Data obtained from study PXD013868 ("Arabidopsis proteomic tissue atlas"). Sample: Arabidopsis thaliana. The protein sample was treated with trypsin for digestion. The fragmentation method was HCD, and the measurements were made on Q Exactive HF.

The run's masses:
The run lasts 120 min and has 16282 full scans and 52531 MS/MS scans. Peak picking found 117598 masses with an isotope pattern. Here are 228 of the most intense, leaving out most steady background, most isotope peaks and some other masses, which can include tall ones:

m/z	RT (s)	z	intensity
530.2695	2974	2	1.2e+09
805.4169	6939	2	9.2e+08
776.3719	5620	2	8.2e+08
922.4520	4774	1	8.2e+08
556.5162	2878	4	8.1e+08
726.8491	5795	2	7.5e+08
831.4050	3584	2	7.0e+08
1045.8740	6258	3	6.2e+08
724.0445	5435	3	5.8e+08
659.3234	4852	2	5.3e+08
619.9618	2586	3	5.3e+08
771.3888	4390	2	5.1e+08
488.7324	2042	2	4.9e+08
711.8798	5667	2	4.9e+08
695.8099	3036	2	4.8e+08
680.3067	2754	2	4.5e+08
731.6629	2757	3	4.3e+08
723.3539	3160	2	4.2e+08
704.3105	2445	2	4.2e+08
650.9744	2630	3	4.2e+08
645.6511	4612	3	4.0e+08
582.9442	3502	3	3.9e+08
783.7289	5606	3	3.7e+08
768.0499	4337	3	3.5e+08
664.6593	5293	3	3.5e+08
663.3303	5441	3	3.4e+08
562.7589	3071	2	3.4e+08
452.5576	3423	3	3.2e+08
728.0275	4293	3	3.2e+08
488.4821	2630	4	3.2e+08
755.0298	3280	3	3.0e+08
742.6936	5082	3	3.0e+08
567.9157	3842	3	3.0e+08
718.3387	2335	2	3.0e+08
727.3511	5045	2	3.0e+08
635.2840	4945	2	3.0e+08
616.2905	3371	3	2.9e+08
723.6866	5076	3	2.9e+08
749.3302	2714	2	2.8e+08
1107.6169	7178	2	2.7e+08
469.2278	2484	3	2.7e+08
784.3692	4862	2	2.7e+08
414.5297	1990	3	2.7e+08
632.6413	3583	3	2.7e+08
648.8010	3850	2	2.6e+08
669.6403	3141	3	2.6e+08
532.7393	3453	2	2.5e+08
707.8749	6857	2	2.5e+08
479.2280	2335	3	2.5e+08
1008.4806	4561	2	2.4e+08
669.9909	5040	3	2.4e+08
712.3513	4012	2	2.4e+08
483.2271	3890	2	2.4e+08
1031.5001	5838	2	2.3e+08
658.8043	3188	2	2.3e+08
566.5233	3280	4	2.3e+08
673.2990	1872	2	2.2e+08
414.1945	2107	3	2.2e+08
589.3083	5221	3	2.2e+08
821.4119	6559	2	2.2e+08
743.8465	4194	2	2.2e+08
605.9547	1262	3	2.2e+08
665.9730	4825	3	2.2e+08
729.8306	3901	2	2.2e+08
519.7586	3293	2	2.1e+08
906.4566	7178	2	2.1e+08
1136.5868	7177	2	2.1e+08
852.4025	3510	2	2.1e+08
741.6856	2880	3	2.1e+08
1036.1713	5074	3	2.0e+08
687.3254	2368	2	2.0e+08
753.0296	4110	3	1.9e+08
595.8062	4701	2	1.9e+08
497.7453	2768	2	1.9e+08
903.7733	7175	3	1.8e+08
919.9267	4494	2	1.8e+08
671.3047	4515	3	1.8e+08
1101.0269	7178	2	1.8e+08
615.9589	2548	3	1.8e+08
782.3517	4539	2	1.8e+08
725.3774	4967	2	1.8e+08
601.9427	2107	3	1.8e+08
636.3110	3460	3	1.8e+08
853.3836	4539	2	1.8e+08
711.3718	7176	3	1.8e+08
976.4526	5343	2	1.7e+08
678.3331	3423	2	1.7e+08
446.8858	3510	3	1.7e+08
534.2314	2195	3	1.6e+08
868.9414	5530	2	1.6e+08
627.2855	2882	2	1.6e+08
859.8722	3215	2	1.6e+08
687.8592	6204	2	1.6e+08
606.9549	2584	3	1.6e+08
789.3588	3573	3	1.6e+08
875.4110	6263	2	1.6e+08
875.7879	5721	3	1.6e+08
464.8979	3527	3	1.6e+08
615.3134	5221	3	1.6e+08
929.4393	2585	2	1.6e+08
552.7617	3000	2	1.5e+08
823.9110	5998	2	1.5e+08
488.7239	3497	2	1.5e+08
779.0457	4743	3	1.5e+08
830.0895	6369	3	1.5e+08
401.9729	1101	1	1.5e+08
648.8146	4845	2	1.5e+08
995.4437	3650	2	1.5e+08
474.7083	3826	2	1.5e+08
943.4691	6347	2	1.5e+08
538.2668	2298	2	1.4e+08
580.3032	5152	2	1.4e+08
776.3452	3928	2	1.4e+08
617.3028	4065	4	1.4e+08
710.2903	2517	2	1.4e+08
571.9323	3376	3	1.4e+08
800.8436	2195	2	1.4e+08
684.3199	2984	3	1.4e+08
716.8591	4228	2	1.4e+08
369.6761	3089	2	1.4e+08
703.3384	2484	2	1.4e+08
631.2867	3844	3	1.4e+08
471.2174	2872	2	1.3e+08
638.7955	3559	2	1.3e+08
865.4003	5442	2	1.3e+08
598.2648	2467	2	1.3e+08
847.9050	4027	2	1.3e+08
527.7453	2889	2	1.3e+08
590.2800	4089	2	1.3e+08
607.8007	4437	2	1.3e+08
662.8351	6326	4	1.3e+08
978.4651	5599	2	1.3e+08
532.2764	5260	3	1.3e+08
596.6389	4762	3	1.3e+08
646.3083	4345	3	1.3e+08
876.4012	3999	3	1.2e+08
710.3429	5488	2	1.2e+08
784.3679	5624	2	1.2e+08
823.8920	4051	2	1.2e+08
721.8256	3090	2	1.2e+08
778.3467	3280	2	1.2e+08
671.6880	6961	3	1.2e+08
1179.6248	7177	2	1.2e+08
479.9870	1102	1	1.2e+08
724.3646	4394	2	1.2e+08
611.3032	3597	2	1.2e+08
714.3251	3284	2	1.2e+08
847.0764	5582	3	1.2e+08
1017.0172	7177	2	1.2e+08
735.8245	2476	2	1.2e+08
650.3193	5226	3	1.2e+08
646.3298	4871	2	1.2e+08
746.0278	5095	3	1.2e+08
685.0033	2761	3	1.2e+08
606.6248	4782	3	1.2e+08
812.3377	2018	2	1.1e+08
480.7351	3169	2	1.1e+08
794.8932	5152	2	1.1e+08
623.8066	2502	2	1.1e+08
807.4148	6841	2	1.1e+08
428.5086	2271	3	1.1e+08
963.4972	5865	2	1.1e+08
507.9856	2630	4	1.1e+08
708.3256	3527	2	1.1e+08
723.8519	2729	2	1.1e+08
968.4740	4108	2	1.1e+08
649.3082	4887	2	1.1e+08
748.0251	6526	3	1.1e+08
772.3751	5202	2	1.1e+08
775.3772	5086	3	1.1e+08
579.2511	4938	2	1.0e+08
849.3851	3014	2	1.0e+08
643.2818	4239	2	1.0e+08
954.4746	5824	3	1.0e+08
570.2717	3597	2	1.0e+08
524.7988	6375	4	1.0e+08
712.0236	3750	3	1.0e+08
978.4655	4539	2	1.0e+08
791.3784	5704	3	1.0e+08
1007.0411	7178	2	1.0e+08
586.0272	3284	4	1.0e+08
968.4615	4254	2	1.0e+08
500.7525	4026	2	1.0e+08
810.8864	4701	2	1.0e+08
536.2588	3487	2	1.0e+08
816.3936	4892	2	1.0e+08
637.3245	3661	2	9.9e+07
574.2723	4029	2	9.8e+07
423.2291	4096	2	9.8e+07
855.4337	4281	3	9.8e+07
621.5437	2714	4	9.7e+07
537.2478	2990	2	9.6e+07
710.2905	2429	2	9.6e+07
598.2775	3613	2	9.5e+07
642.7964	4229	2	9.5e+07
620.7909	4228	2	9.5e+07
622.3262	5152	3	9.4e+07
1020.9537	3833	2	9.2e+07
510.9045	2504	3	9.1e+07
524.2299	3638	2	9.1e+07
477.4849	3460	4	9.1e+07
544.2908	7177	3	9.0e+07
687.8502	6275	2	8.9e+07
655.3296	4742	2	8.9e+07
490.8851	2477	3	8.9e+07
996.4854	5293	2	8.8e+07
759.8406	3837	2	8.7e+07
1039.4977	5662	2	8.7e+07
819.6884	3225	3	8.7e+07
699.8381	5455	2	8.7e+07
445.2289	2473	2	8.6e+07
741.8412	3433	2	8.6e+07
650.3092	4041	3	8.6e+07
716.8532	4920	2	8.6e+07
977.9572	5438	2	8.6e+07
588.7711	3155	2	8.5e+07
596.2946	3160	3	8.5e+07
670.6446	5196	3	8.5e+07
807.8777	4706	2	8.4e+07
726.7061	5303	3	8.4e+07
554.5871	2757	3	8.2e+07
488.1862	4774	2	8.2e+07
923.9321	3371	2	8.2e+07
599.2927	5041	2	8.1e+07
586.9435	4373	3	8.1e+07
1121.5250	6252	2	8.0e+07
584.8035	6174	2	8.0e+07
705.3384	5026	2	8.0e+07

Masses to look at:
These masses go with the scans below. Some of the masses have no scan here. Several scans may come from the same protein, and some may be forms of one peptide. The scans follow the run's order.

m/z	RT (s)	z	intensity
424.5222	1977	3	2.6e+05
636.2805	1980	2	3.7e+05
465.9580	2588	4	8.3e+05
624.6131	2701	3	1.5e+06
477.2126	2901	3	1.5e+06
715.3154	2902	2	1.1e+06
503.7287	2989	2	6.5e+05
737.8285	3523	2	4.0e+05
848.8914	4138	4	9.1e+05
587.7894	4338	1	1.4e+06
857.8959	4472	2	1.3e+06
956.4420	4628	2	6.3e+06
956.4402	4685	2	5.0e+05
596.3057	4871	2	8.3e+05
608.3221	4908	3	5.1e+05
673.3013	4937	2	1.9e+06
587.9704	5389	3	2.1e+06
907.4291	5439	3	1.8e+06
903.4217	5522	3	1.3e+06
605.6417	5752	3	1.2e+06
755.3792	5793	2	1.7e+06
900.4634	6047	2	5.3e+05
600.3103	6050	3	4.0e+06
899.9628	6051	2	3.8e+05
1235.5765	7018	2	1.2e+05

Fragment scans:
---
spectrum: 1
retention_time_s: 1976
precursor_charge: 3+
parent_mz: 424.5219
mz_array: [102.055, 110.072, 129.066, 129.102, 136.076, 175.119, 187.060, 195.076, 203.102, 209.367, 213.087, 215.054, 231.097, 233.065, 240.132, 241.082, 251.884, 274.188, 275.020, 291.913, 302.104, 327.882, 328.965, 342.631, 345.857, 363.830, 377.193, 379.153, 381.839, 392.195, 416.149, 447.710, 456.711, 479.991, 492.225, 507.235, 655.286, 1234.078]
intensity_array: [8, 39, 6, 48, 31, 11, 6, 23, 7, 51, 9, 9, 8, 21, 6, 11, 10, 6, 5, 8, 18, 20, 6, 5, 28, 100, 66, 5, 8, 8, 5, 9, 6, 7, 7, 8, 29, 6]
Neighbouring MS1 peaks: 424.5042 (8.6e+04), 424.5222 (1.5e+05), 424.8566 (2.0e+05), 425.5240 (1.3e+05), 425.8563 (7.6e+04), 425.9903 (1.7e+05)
Proposed sequence: EETEKYDW[+15.9949]R, very likely
Protein: Sulfoquinovosyl transferase SQD2 (SQD2, Q8S4F6)
Annotation: y1+ (175.119), y2+ (377.193), y3+ (492.225), y4+ (655.286), y5++ (392.195), y6++ (456.711), y7++ (507.235), y6-H2O++ (447.710), b2-H2O+ (241.082), a1+ (102.055), a2+ (231.097), Imm-Y (136.076)

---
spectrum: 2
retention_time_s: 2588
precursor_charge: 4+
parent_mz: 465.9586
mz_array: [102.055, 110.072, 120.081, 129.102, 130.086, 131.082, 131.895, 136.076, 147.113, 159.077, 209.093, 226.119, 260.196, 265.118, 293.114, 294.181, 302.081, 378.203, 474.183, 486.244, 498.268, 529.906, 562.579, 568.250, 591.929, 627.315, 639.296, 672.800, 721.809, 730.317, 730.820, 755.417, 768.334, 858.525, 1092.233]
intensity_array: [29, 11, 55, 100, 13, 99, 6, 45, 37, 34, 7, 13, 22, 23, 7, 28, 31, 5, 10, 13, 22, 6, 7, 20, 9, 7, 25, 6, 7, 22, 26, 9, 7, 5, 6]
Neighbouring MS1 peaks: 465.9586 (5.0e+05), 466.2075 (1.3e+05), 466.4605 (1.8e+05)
Proposed sequence: SADKDDEESEKEGFFK, near certain
Protein: Phosphatidylinositol 4-kinase beta 1 (PI4KB1, Q9FMJ0)
Annotation: y1+ (147.113), y2+ (294.181), y4+ (498.268), y5+ (627.315), y6+ (755.417), y6++ (378.203), y8++ (486.244), y11++ (672.800), y12++ (730.317), y13+++ (529.906), y14+++ (568.250), y15+++ (591.929), b2+ (159.077), y1-H2O+ (129.102), y1-NH3+ (130.086), y12-NH3++ (721.809), a2+ (131.082), internal DKDD (474.183), Imm-E (102.055), Imm-F (120.081), y12++ isotope (730.820)

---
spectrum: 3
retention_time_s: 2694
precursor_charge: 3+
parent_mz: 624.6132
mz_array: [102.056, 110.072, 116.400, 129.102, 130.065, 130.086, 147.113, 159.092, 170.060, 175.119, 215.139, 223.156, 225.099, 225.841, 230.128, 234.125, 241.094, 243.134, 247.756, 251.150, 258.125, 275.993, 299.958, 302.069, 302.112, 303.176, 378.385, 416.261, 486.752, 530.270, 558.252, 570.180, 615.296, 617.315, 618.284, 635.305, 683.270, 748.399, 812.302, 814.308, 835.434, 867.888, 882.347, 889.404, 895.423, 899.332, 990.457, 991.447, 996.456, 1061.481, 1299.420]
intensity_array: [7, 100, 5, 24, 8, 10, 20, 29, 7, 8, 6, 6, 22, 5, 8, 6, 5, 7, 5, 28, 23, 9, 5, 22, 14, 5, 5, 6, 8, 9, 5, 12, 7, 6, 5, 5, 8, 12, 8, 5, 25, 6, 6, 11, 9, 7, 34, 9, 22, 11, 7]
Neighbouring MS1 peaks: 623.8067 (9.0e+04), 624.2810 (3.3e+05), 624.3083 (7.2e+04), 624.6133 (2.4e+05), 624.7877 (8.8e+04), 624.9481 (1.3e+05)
Proposed sequence: HSDDDLESHSLQC[+57.0215]SIK as its M+1 isotope, near certain
Protein: Uncharacterized protein (At5g06590, A0A178UL20)
Annotation: y1+ (147.113), y6+ (748.399), y7+ (835.434), y8++ (486.752), y9++ (530.270), b2+ (225.099), b5+ (570.180), b6+ (683.270), b7+ (812.302), b8+ (899.332), y1-H2O+ (129.102), y1-NH3+ (130.086), y5-H2O+ (617.315), precursor-H2O+++ (618.284), Imm-E (102.056), Imm-H (110.072)

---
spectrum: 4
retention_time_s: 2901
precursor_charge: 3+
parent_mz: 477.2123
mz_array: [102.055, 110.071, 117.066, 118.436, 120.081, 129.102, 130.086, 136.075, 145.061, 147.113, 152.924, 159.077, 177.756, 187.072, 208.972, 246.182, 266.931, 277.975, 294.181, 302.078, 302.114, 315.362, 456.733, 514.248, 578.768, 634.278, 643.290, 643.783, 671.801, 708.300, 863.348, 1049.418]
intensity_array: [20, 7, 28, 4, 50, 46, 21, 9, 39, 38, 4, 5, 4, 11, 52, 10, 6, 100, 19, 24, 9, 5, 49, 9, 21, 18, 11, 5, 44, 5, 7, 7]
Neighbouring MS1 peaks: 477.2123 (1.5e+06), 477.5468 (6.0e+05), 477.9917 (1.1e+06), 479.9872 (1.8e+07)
Proposed sequence: SGEEDEREGFFK, near certain
Protein: Phosphatidylinositol 4-kinase beta 1 (PI4KB1, Q9FMJ0)
Annotation: y1+ (147.113), y2+ (294.181), y7++ (456.733), y8++ (514.248), y9++ (578.768), y10++ (643.290), y11++ (671.801), b2+ (145.061), y1-H2O+ (129.102), y1-NH3+ (130.086), y10-H2O++ (634.278), a2+ (117.066), internal GE-CO (159.077), internal GE (187.072), Imm-E (102.055), Imm-F (120.081)

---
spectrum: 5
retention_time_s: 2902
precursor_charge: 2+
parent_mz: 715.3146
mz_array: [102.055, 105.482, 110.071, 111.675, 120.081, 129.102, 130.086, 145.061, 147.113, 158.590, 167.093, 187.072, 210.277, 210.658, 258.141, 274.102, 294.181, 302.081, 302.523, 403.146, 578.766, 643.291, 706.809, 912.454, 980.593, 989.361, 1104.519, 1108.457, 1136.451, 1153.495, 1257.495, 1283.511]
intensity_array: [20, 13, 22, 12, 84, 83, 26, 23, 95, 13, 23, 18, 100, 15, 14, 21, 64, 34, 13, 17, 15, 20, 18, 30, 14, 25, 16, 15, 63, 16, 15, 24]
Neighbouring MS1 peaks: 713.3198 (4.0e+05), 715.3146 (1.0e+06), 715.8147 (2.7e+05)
Same neutral mass as scan 4, in a different charge state and at about the same time. Shared peaks include that scan's b2+, y1+, y2+, y9++ and y10++.
Proposed sequence: SGEEDEREGFFK, near certain
Protein: Phosphatidylinositol 4-kinase beta 1 (PI4KB1, Q9FMJ0)
Annotation: y1+ (147.113), y2+ (294.181), y7+ (912.454), y9++ (578.766), y10++ (643.291), b2+ (145.061), b3+ (274.102), b4+ (403.146), b10+ (1136.451), b11+ (1283.511), y1-H2O+ (129.102), y1-NH3+ (130.086), a10+ (1108.457), precursor-NH3++ (706.809), internal GE (187.072), Imm-E (102.055), Imm-F (120.081)

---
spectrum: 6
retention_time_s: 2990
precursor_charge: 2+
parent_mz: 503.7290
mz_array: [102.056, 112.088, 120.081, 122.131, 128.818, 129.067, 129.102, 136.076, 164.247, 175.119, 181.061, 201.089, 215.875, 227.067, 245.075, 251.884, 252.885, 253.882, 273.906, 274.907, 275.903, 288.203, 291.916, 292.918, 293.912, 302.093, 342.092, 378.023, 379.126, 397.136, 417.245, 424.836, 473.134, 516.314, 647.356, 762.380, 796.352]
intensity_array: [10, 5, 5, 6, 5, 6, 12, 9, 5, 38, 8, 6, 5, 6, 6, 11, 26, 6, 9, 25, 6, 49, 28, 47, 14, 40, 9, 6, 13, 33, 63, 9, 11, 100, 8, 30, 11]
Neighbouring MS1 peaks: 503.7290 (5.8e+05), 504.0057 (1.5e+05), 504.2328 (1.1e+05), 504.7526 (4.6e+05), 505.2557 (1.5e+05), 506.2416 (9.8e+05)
Proposed sequence: EDDMVEIR, near certain
Protein: Importin subunit alpha-7 (IMPA7, Q9M9X7)
Annotation: y1+ (175.119), y2+ (288.203), y3+ (417.245), y4+ (516.314), y5+ (647.356), y6+ (762.380), b2+ (245.075), b2-H2O+ (227.067), b3-H2O+ (342.092), b4-H2O+ (473.134), a1+ (102.056), Imm-R-NH3 (112.088)

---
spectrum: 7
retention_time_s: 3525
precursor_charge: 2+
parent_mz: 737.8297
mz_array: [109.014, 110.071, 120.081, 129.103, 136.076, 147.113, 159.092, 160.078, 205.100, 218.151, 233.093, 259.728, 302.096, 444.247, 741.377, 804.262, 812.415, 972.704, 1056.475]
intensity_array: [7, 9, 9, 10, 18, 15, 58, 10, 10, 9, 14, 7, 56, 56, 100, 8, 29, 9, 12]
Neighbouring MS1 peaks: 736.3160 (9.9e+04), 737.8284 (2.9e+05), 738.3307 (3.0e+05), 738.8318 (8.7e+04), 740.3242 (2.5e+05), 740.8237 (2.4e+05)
Proposed sequence: MTWDEAPAEPEAK, near certain
Protein: Serine/threonine-protein kinase AFC3 (AFC3, P51568)
Annotation: y1+ (147.113), y2+ (218.151), y4+ (444.247), y7+ (741.377), y8+ (812.415), y10+ (1056.475), b2+ (233.093), y1-H2O+ (129.103), a2+ (205.100), Imm-W (159.092)

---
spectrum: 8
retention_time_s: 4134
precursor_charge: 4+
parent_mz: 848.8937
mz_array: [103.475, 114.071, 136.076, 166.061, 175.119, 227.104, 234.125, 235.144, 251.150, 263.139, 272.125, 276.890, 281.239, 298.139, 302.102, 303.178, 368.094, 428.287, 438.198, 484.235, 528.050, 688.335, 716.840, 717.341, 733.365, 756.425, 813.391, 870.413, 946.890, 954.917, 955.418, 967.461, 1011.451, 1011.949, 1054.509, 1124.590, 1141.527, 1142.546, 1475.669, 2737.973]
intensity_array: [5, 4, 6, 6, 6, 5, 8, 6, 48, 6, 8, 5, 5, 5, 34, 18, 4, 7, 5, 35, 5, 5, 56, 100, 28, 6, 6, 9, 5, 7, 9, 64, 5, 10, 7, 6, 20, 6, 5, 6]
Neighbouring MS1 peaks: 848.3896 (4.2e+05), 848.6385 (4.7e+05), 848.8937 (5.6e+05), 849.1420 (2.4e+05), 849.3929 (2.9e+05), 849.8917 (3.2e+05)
Proposed sequence: IHPEDAKPTSENENSSN[+0.9840]GLVESSPGTENFFR as its M+2 isotope, toss-up or IHPEDAKPTSENEN[+0.9840]SSNGLVESSPGTENFFR as its M+2 isotope, long shot or IHPEDAKPTSEN[+0.9840]ENSSNGLVESSPGTENFFR as its M+2 isotope, long shot
Protein: Phosphatidylinositol 4-kinase beta 1 (PI4KB1, Q9FMJ0)
Annotation under the best match: y1+ (175.119), y6+ (813.391), y7+ (870.413), y8+ (967.461), y8++ (484.235), y9+ (1054.509), y10+ (1141.527), b2+ (251.150), b18++ (954.917), b19++ (1011.451), internal SSP (272.125), b18++ isotope (955.418), b19++ isotope (1011.949)

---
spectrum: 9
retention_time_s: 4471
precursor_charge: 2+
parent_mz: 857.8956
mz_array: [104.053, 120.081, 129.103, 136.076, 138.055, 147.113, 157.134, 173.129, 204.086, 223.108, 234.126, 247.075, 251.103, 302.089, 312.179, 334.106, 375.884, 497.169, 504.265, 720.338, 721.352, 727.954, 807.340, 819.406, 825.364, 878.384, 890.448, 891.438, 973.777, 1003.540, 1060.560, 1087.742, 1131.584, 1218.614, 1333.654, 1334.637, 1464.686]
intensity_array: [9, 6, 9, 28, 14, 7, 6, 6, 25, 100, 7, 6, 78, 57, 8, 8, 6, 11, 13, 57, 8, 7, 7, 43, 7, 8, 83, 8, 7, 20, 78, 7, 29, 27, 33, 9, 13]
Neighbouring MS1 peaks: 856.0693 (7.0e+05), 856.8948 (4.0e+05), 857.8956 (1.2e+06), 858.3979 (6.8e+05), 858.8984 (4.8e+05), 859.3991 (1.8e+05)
Proposed sequence: SYMDSAGLAVTDDEIK, near certain
Protein: Calcium-binding protein CP1 (CP1, Q9FDX6)
Annotation: y1+ (147.113), y4+ (504.265), y6+ (720.338), y7+ (819.406), y8+ (890.448), y9+ (1003.540), y10+ (1060.560), y11+ (1131.584), y12+ (1218.614), y13+ (1333.654), y14+ (1464.686), b2+ (251.103), b4+ (497.169), y1-H2O+ (129.103), b8-H2O+ (807.340), b9-H2O+ (878.384), a2+ (223.108), internal MD (247.075), internal MDS (334.106), Imm-M (104.053), Imm-Y (136.076)

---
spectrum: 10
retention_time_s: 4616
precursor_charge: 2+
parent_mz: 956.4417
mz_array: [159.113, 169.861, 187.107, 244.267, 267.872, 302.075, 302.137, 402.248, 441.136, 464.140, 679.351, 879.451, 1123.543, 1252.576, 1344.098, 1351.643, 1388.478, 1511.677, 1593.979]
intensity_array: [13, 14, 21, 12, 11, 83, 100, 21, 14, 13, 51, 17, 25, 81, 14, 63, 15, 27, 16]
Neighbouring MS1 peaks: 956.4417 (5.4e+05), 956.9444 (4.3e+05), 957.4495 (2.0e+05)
Proposed sequence: SVDVC[+57.0215]VEDETVNYLNR, near certain
Protein: Serine carboxypeptidase-like 45 (SCPL45, Q93Y09)
Annotation: y3+ (402.248), y5+ (679.351), y9+ (1123.543), y10+ (1252.576), y11+ (1351.643), y12+ (1511.677), b2+ (187.107), b3+ (302.137), a2+ (159.113)

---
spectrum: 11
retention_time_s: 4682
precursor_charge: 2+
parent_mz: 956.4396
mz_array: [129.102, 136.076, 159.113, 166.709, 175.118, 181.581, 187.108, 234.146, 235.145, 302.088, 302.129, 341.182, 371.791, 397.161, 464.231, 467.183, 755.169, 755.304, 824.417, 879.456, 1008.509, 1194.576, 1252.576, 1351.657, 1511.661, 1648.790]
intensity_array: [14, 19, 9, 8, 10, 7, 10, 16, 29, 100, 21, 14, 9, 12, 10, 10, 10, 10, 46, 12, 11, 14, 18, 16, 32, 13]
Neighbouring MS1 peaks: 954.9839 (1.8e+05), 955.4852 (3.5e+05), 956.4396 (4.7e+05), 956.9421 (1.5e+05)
The same precursor as scan 10. Recurring here: scan 10's b2+, b3+, y10+, y11+ and y12+.
Proposed sequence: SVDVC[+57.0215]VEDETVNYLNR, near certain
Protein: Serine carboxypeptidase-like 45 (SCPL45, Q93Y09)
Annotation: y1+ (175.118), y7+ (879.456), y8+ (1008.509), y10+ (1252.576), y11+ (1351.657), y12+ (1511.661), b2+ (187.108), b3+ (302.129), a2+ (159.113), Imm-Y (136.076)

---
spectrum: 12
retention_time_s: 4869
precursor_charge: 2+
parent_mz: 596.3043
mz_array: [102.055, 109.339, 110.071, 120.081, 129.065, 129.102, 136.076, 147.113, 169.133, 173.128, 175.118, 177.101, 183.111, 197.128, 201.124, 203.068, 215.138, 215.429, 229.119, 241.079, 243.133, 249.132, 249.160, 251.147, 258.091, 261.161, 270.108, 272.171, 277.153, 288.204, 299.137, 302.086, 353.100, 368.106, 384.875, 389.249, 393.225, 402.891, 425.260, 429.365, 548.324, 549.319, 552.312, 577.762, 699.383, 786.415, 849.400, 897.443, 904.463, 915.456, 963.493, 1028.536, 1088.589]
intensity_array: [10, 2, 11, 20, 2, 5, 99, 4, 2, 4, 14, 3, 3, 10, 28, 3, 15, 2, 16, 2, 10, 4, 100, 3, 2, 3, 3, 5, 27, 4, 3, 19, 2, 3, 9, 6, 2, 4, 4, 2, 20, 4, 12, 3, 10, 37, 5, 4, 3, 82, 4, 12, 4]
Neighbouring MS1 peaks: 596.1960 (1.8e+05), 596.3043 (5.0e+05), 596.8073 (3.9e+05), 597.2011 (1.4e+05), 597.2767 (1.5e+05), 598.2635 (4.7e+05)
Proposed sequence: YIESFYTLR, likely or YLESFYTLR, long shot
The I/L forms fit the peaks equally well.
Protein: Squalene epoxidase 3 (SQE3, Q8VYH2) (or a close relative)
Annotation under the best match: y1+ (175.118), y2+ (288.204), y3+ (389.249), y4+ (552.312), y5+ (699.383), y6+ (786.415), y7+ (915.456), y8+ (1028.536), b2+ (277.153), y7-H2O+ (897.443), a2+ (249.160), internal TL-H2O (197.128), internal TL (215.138), internal IE (243.133), Imm-E (102.055), Imm-F (120.081), Imm-Y (136.076)

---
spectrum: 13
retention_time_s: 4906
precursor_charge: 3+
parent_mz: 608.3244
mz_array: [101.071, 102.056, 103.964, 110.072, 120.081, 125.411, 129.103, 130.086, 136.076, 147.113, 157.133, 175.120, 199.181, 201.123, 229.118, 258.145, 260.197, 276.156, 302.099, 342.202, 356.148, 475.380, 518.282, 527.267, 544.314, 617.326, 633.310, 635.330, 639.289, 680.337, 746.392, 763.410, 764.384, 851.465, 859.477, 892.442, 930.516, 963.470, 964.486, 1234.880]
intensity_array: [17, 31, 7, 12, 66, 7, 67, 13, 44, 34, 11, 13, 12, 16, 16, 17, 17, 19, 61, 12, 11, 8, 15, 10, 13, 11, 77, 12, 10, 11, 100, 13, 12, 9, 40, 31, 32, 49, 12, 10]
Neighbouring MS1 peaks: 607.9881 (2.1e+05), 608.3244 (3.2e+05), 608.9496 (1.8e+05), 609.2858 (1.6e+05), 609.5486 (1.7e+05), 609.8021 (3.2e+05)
Proposed sequence: KLYETEQALLDLEEK as its M+1 isotope, near certain
Protein: Kinesin-like protein KIN-5A (KIN5A, F4IIS5)
Annotation: y1+ (147.113), y2+ (276.156), y4+ (518.282), y5+ (633.310), y6+ (746.392), y7+ (859.477), y8+ (930.516), b6+ (764.384), b7+ (892.442), b8+ (963.470), y1-H2O+ (129.103), y1-NH3+ (130.086), y2-H2O+ (258.145), b5-H2O+ (617.326), internal LD-CO (201.123), internal LD (229.118), internal LLD (342.202), Imm-Q (101.071), Imm-E (102.056), Imm-Y (136.076)

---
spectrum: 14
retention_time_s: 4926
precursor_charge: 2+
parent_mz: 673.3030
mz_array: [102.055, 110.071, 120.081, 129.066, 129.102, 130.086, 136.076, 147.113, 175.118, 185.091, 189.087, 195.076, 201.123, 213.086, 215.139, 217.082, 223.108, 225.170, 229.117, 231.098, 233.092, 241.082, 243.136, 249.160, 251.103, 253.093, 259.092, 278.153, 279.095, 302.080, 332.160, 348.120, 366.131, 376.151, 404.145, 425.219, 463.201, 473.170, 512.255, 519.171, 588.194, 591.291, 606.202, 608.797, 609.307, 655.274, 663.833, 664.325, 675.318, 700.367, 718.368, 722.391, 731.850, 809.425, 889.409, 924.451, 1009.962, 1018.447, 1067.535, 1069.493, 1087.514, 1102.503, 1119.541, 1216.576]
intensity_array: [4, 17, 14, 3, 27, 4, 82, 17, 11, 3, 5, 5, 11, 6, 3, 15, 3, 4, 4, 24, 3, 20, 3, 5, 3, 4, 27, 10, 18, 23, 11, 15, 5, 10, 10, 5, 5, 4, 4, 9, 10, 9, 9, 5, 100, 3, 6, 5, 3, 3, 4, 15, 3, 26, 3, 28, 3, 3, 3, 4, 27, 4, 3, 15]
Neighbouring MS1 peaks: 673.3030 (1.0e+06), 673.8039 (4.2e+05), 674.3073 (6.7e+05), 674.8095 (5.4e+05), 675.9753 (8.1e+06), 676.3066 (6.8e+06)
Proposed sequence: EEYDSLPSFMK, near certain
Protein: Uncharacterized protein (At5g06590, A0A178UL20)
Annotation: y1+ (147.113), y2+ (278.153), y3+ (425.219), y4+ (512.255), y5+ (609.307), y6+ (722.391), y7+ (809.425), y8+ (924.451), y9+ (1087.514), b2+ (259.092), y1-H2O+ (129.102), y1-NH3+ (130.086), y5-H2O+ (591.291), y9-H2O+ (1069.493), b2-H2O+ (241.082), b3-H2O+ (404.145), b4-H2O+ (519.171), b5-H2O+ (606.202), a1+ (102.055), a2+ (231.098), internal PS (185.091), internal SL (201.123), internal YD-CO (251.103), internal YD (279.095), internal PSF (332.160), internal YDS-H2O (348.120), internal YDS (366.131), internal PSFM (463.201), Imm-F (120.081), Imm-Y (136.076)

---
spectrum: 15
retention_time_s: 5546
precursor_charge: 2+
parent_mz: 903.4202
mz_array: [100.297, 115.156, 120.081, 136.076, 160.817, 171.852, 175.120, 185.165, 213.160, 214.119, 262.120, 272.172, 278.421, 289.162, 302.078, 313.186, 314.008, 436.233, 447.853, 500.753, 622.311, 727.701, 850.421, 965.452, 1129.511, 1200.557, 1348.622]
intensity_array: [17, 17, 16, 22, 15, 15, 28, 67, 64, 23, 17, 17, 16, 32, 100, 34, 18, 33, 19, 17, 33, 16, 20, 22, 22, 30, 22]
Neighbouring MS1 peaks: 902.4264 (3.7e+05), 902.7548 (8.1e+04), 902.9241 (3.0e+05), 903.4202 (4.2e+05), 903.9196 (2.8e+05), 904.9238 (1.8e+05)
Proposed sequence: LVTGSM[+15.9949]AYDDIWFGGR as its M+2 isotope, very likely
Protein: Amidase family protein (At5g07360, F4K6N3)
Annotation: y1+ (175.120), y3+ (289.162), y4+ (436.233), y5+ (622.311), y7+ (850.421), y8+ (965.452), b2+ (213.160), a2+ (185.165), internal FGG (262.120), Imm-F (120.081), Imm-Y (136.076)

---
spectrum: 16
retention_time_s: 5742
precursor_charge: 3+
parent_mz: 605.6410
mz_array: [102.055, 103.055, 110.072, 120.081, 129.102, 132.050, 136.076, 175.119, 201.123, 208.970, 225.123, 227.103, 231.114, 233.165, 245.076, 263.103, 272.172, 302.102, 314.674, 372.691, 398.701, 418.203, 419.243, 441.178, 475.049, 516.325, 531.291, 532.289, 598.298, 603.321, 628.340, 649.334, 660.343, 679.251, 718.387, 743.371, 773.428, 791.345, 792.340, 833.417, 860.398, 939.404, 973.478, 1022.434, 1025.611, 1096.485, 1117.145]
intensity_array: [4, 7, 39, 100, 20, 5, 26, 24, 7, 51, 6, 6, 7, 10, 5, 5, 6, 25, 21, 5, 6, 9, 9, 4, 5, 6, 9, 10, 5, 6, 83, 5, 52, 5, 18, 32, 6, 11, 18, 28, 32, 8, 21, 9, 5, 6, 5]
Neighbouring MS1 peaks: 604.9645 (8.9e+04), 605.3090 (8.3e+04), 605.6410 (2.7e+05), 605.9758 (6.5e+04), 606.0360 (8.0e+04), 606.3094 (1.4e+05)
Proposed sequence: M[+15.9949]VTHIFDLVDPLNER, near certain
Protein: Alpha-L-fucosidase 2 (FUC95A, Q8L7W8)
Annotation: y1+ (175.119), y3+ (418.203), y4+ (531.291), y5+ (628.340), y5++ (314.674), y6+ (743.371), b5+ (598.298), b7+ (860.398), b8+ (973.478), internal VT (201.123), internal FD (263.103), Imm-E (102.055), Imm-H (110.072), Imm-F (120.081)

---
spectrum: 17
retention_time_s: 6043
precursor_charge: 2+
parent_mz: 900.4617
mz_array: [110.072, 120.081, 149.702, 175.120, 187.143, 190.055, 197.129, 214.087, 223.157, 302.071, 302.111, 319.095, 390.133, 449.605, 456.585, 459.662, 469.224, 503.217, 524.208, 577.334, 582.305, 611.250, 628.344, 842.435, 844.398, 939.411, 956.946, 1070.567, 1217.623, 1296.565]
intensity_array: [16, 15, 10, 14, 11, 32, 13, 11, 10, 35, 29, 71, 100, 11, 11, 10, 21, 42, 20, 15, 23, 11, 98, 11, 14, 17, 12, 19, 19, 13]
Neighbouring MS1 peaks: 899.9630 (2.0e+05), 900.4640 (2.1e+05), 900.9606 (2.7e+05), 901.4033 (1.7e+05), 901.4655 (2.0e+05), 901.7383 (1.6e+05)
Proposed sequence: MVTHIFDLVDPLNER as its M+1 isotope, near certain
Protein: Alpha-L-fucosidase 2 (FUC95A, Q8L7W8)
Annotation: y1+ (175.120), y5+ (628.344), y7+ (842.435), y9+ (1070.567), y10+ (1217.623), b4+ (469.224), b5+ (582.305), b7+ (844.398), Imm-H (110.072), Imm-F (120.081)

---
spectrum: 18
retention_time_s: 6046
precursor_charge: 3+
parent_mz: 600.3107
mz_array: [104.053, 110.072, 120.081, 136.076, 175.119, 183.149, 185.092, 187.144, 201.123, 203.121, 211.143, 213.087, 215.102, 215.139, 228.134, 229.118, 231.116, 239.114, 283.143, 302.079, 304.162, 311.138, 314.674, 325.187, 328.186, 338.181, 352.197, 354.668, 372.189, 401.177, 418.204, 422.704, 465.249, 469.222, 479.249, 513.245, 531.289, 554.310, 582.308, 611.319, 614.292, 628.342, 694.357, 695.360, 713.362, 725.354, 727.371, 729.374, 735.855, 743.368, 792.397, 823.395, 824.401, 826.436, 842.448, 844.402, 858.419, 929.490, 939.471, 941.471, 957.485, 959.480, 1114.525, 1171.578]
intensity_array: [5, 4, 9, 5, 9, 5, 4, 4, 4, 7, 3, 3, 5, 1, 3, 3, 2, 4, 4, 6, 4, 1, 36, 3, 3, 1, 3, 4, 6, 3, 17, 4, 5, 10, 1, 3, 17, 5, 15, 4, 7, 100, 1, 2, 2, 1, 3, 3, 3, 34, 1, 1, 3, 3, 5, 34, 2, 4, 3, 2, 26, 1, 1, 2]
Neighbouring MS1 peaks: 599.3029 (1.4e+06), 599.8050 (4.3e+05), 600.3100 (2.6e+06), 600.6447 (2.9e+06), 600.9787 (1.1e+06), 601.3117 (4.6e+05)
Compared with scan 16, the neutral mass is about 15.99 Da lighter. The peaks in common include scan 16's y1+, y3+, y4+, y5+, y5++ and y6+. Shifted by that mass: scan 16's b5+ to 582.308, b7+ to 844.402, b8+ to 957.485.
Proposed sequence: MVTHIFDLVDPLNER, near certain
Protein: Alpha-L-fucosidase 2 (FUC95A, Q8L7W8)
Annotation: y1+ (175.119), y2+ (304.162), y3+ (418.204), y4+ (531.289), y5+ (628.342), y5++ (314.674), y6+ (743.368), y6++ (372.189), b2+ (231.116), b4+ (469.222), b5+ (582.308), b6+ (729.374), b7+ (844.402), b7++ (422.704), b8+ (957.485), b8++ (479.249), b10+ (1171.578), y3-NH3+ (401.177), y5-NH3+ (611.319), y6-H2O+ (725.354), b8-H2O+ (939.471), a2+ (203.121), a5+ (554.310), a8+ (929.490), internal PL-CO (183.149), internal DP-CO (185.092), internal VT (201.123), internal PL (211.143), internal DP (213.087), internal VD (215.102), internal LN (228.134), internal DL (229.118), internal TH (239.114), internal PLN (325.187), internal DLV (328.186), internal VTH (338.181), internal THI (352.197), internal HIFD (513.245), Imm-M (104.053), Imm-H (110.072), Imm-F (120.081)

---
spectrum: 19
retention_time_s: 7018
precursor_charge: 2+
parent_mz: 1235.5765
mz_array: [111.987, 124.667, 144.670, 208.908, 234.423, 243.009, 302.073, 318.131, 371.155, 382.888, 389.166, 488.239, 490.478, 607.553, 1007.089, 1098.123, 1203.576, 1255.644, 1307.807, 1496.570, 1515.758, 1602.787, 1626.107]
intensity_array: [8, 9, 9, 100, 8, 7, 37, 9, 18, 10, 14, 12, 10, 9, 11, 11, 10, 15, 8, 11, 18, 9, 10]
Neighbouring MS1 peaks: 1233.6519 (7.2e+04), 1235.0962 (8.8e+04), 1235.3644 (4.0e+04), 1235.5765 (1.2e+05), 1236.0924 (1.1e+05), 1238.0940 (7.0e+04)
Proposed sequence: SETAVTYDSPYPLYAMAFSSLR as its M+1 isotope, very likely
Protein: Protein TRANSPARENT TESTA GLABRA 1 (TTG1, Q9XGN1)
Annotation: y11+ (1255.644), y13+ (1515.758), y14+ (1602.787), b3+ (318.131), b4+ (389.166), b5+ (488.239), b4-H2O+ (371.155)

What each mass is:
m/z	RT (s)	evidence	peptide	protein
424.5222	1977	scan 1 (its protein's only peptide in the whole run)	EETEKYDW[+15.9949]R	SQD2 (rests on one peptide)
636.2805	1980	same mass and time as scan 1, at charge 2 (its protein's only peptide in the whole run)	EETEKYDW[+15.9949]R	SQD2 (rests on one peptide)
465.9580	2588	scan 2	SADKDDEESEKEGFFK	PI4KB1
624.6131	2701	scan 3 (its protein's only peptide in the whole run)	HSDDDLESHSLQC[+57.0215]SIK as its M+1 isotope	Uncharacterized protein (A0A178UL20) (rests on one peptide)
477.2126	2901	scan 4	SGEEDEREGFFK	PI4KB1
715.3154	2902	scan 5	SGEEDEREGFFK	PI4KB1
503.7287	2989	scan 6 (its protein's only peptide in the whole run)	EDDMVEIR	IMPA7 (rests on one peptide)
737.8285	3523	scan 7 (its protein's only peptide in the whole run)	MTWDEAPAEPEAK	AFC3 (rests on one peptide)
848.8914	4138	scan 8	IHPEDAKPTSENENSSN[+0.9840]GLVESSPGTENFFR as its M+2 isotope (uncertain)	PI4KB1
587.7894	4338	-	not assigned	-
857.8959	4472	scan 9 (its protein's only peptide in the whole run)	SYMDSAGLAVTDDEIK	CP1 (rests on one peptide)
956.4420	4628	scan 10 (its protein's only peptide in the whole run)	SVDVC[+57.0215]VEDETVNYLNR	SCPL45 (rests on one peptide)
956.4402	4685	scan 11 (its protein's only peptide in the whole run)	SVDVC[+57.0215]VEDETVNYLNR	SCPL45 (rests on one peptide)
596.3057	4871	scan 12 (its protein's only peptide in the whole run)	YIESFYTLR (I or L uncertain)	SQE3 (or a close relative) (rests on one peptide)
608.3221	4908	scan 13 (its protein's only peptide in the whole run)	KLYETEQALLDLEEK as its M+1 isotope	KIN5A (rests on one peptide)
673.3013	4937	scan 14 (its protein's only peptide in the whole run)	EEYDSLPSFMK	Uncharacterized protein (A0A178UL20) (rests on one peptide)
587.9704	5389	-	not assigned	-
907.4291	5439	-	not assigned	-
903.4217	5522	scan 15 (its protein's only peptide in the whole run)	LVTGSM[+15.9949]AYDDIWFGGR as its M+2 isotope	Amidase family protein (F4K6N3) (rests on one peptide)
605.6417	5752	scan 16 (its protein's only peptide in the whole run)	M[+15.9949]VTHIFDLVDPLNER	FUC95A (rests on one peptide)
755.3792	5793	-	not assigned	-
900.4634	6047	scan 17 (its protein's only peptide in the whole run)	MVTHIFDLVDPLNER as its M+1 isotope	FUC95A (rests on one peptide)
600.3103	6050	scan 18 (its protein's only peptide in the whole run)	MVTHIFDLVDPLNER	FUC95A (rests on one peptide)
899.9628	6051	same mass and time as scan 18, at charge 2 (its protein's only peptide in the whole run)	MVTHIFDLVDPLNER	FUC95A (rests on one peptide)
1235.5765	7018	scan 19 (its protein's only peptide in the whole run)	SETAVTYDSPYPLYAMAFSSLR as its M+1 isotope	TTG1 (rests on one peptide)

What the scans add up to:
- Scans 2, 4, 5 and 8: 3 peptides of Phosphatidylinositol 4-kinase beta 1 (PI4KB1, Q9FMJ0). These scans cover residues 236-251, 416-427 and 466-496 of its 1121 residues.
- Scans 3 and 14: 2 peptides of Uncharacterized protein (At5g06590, A0A178UL20). These scans cover residues 128-143 and 232-242 of its 314 residues.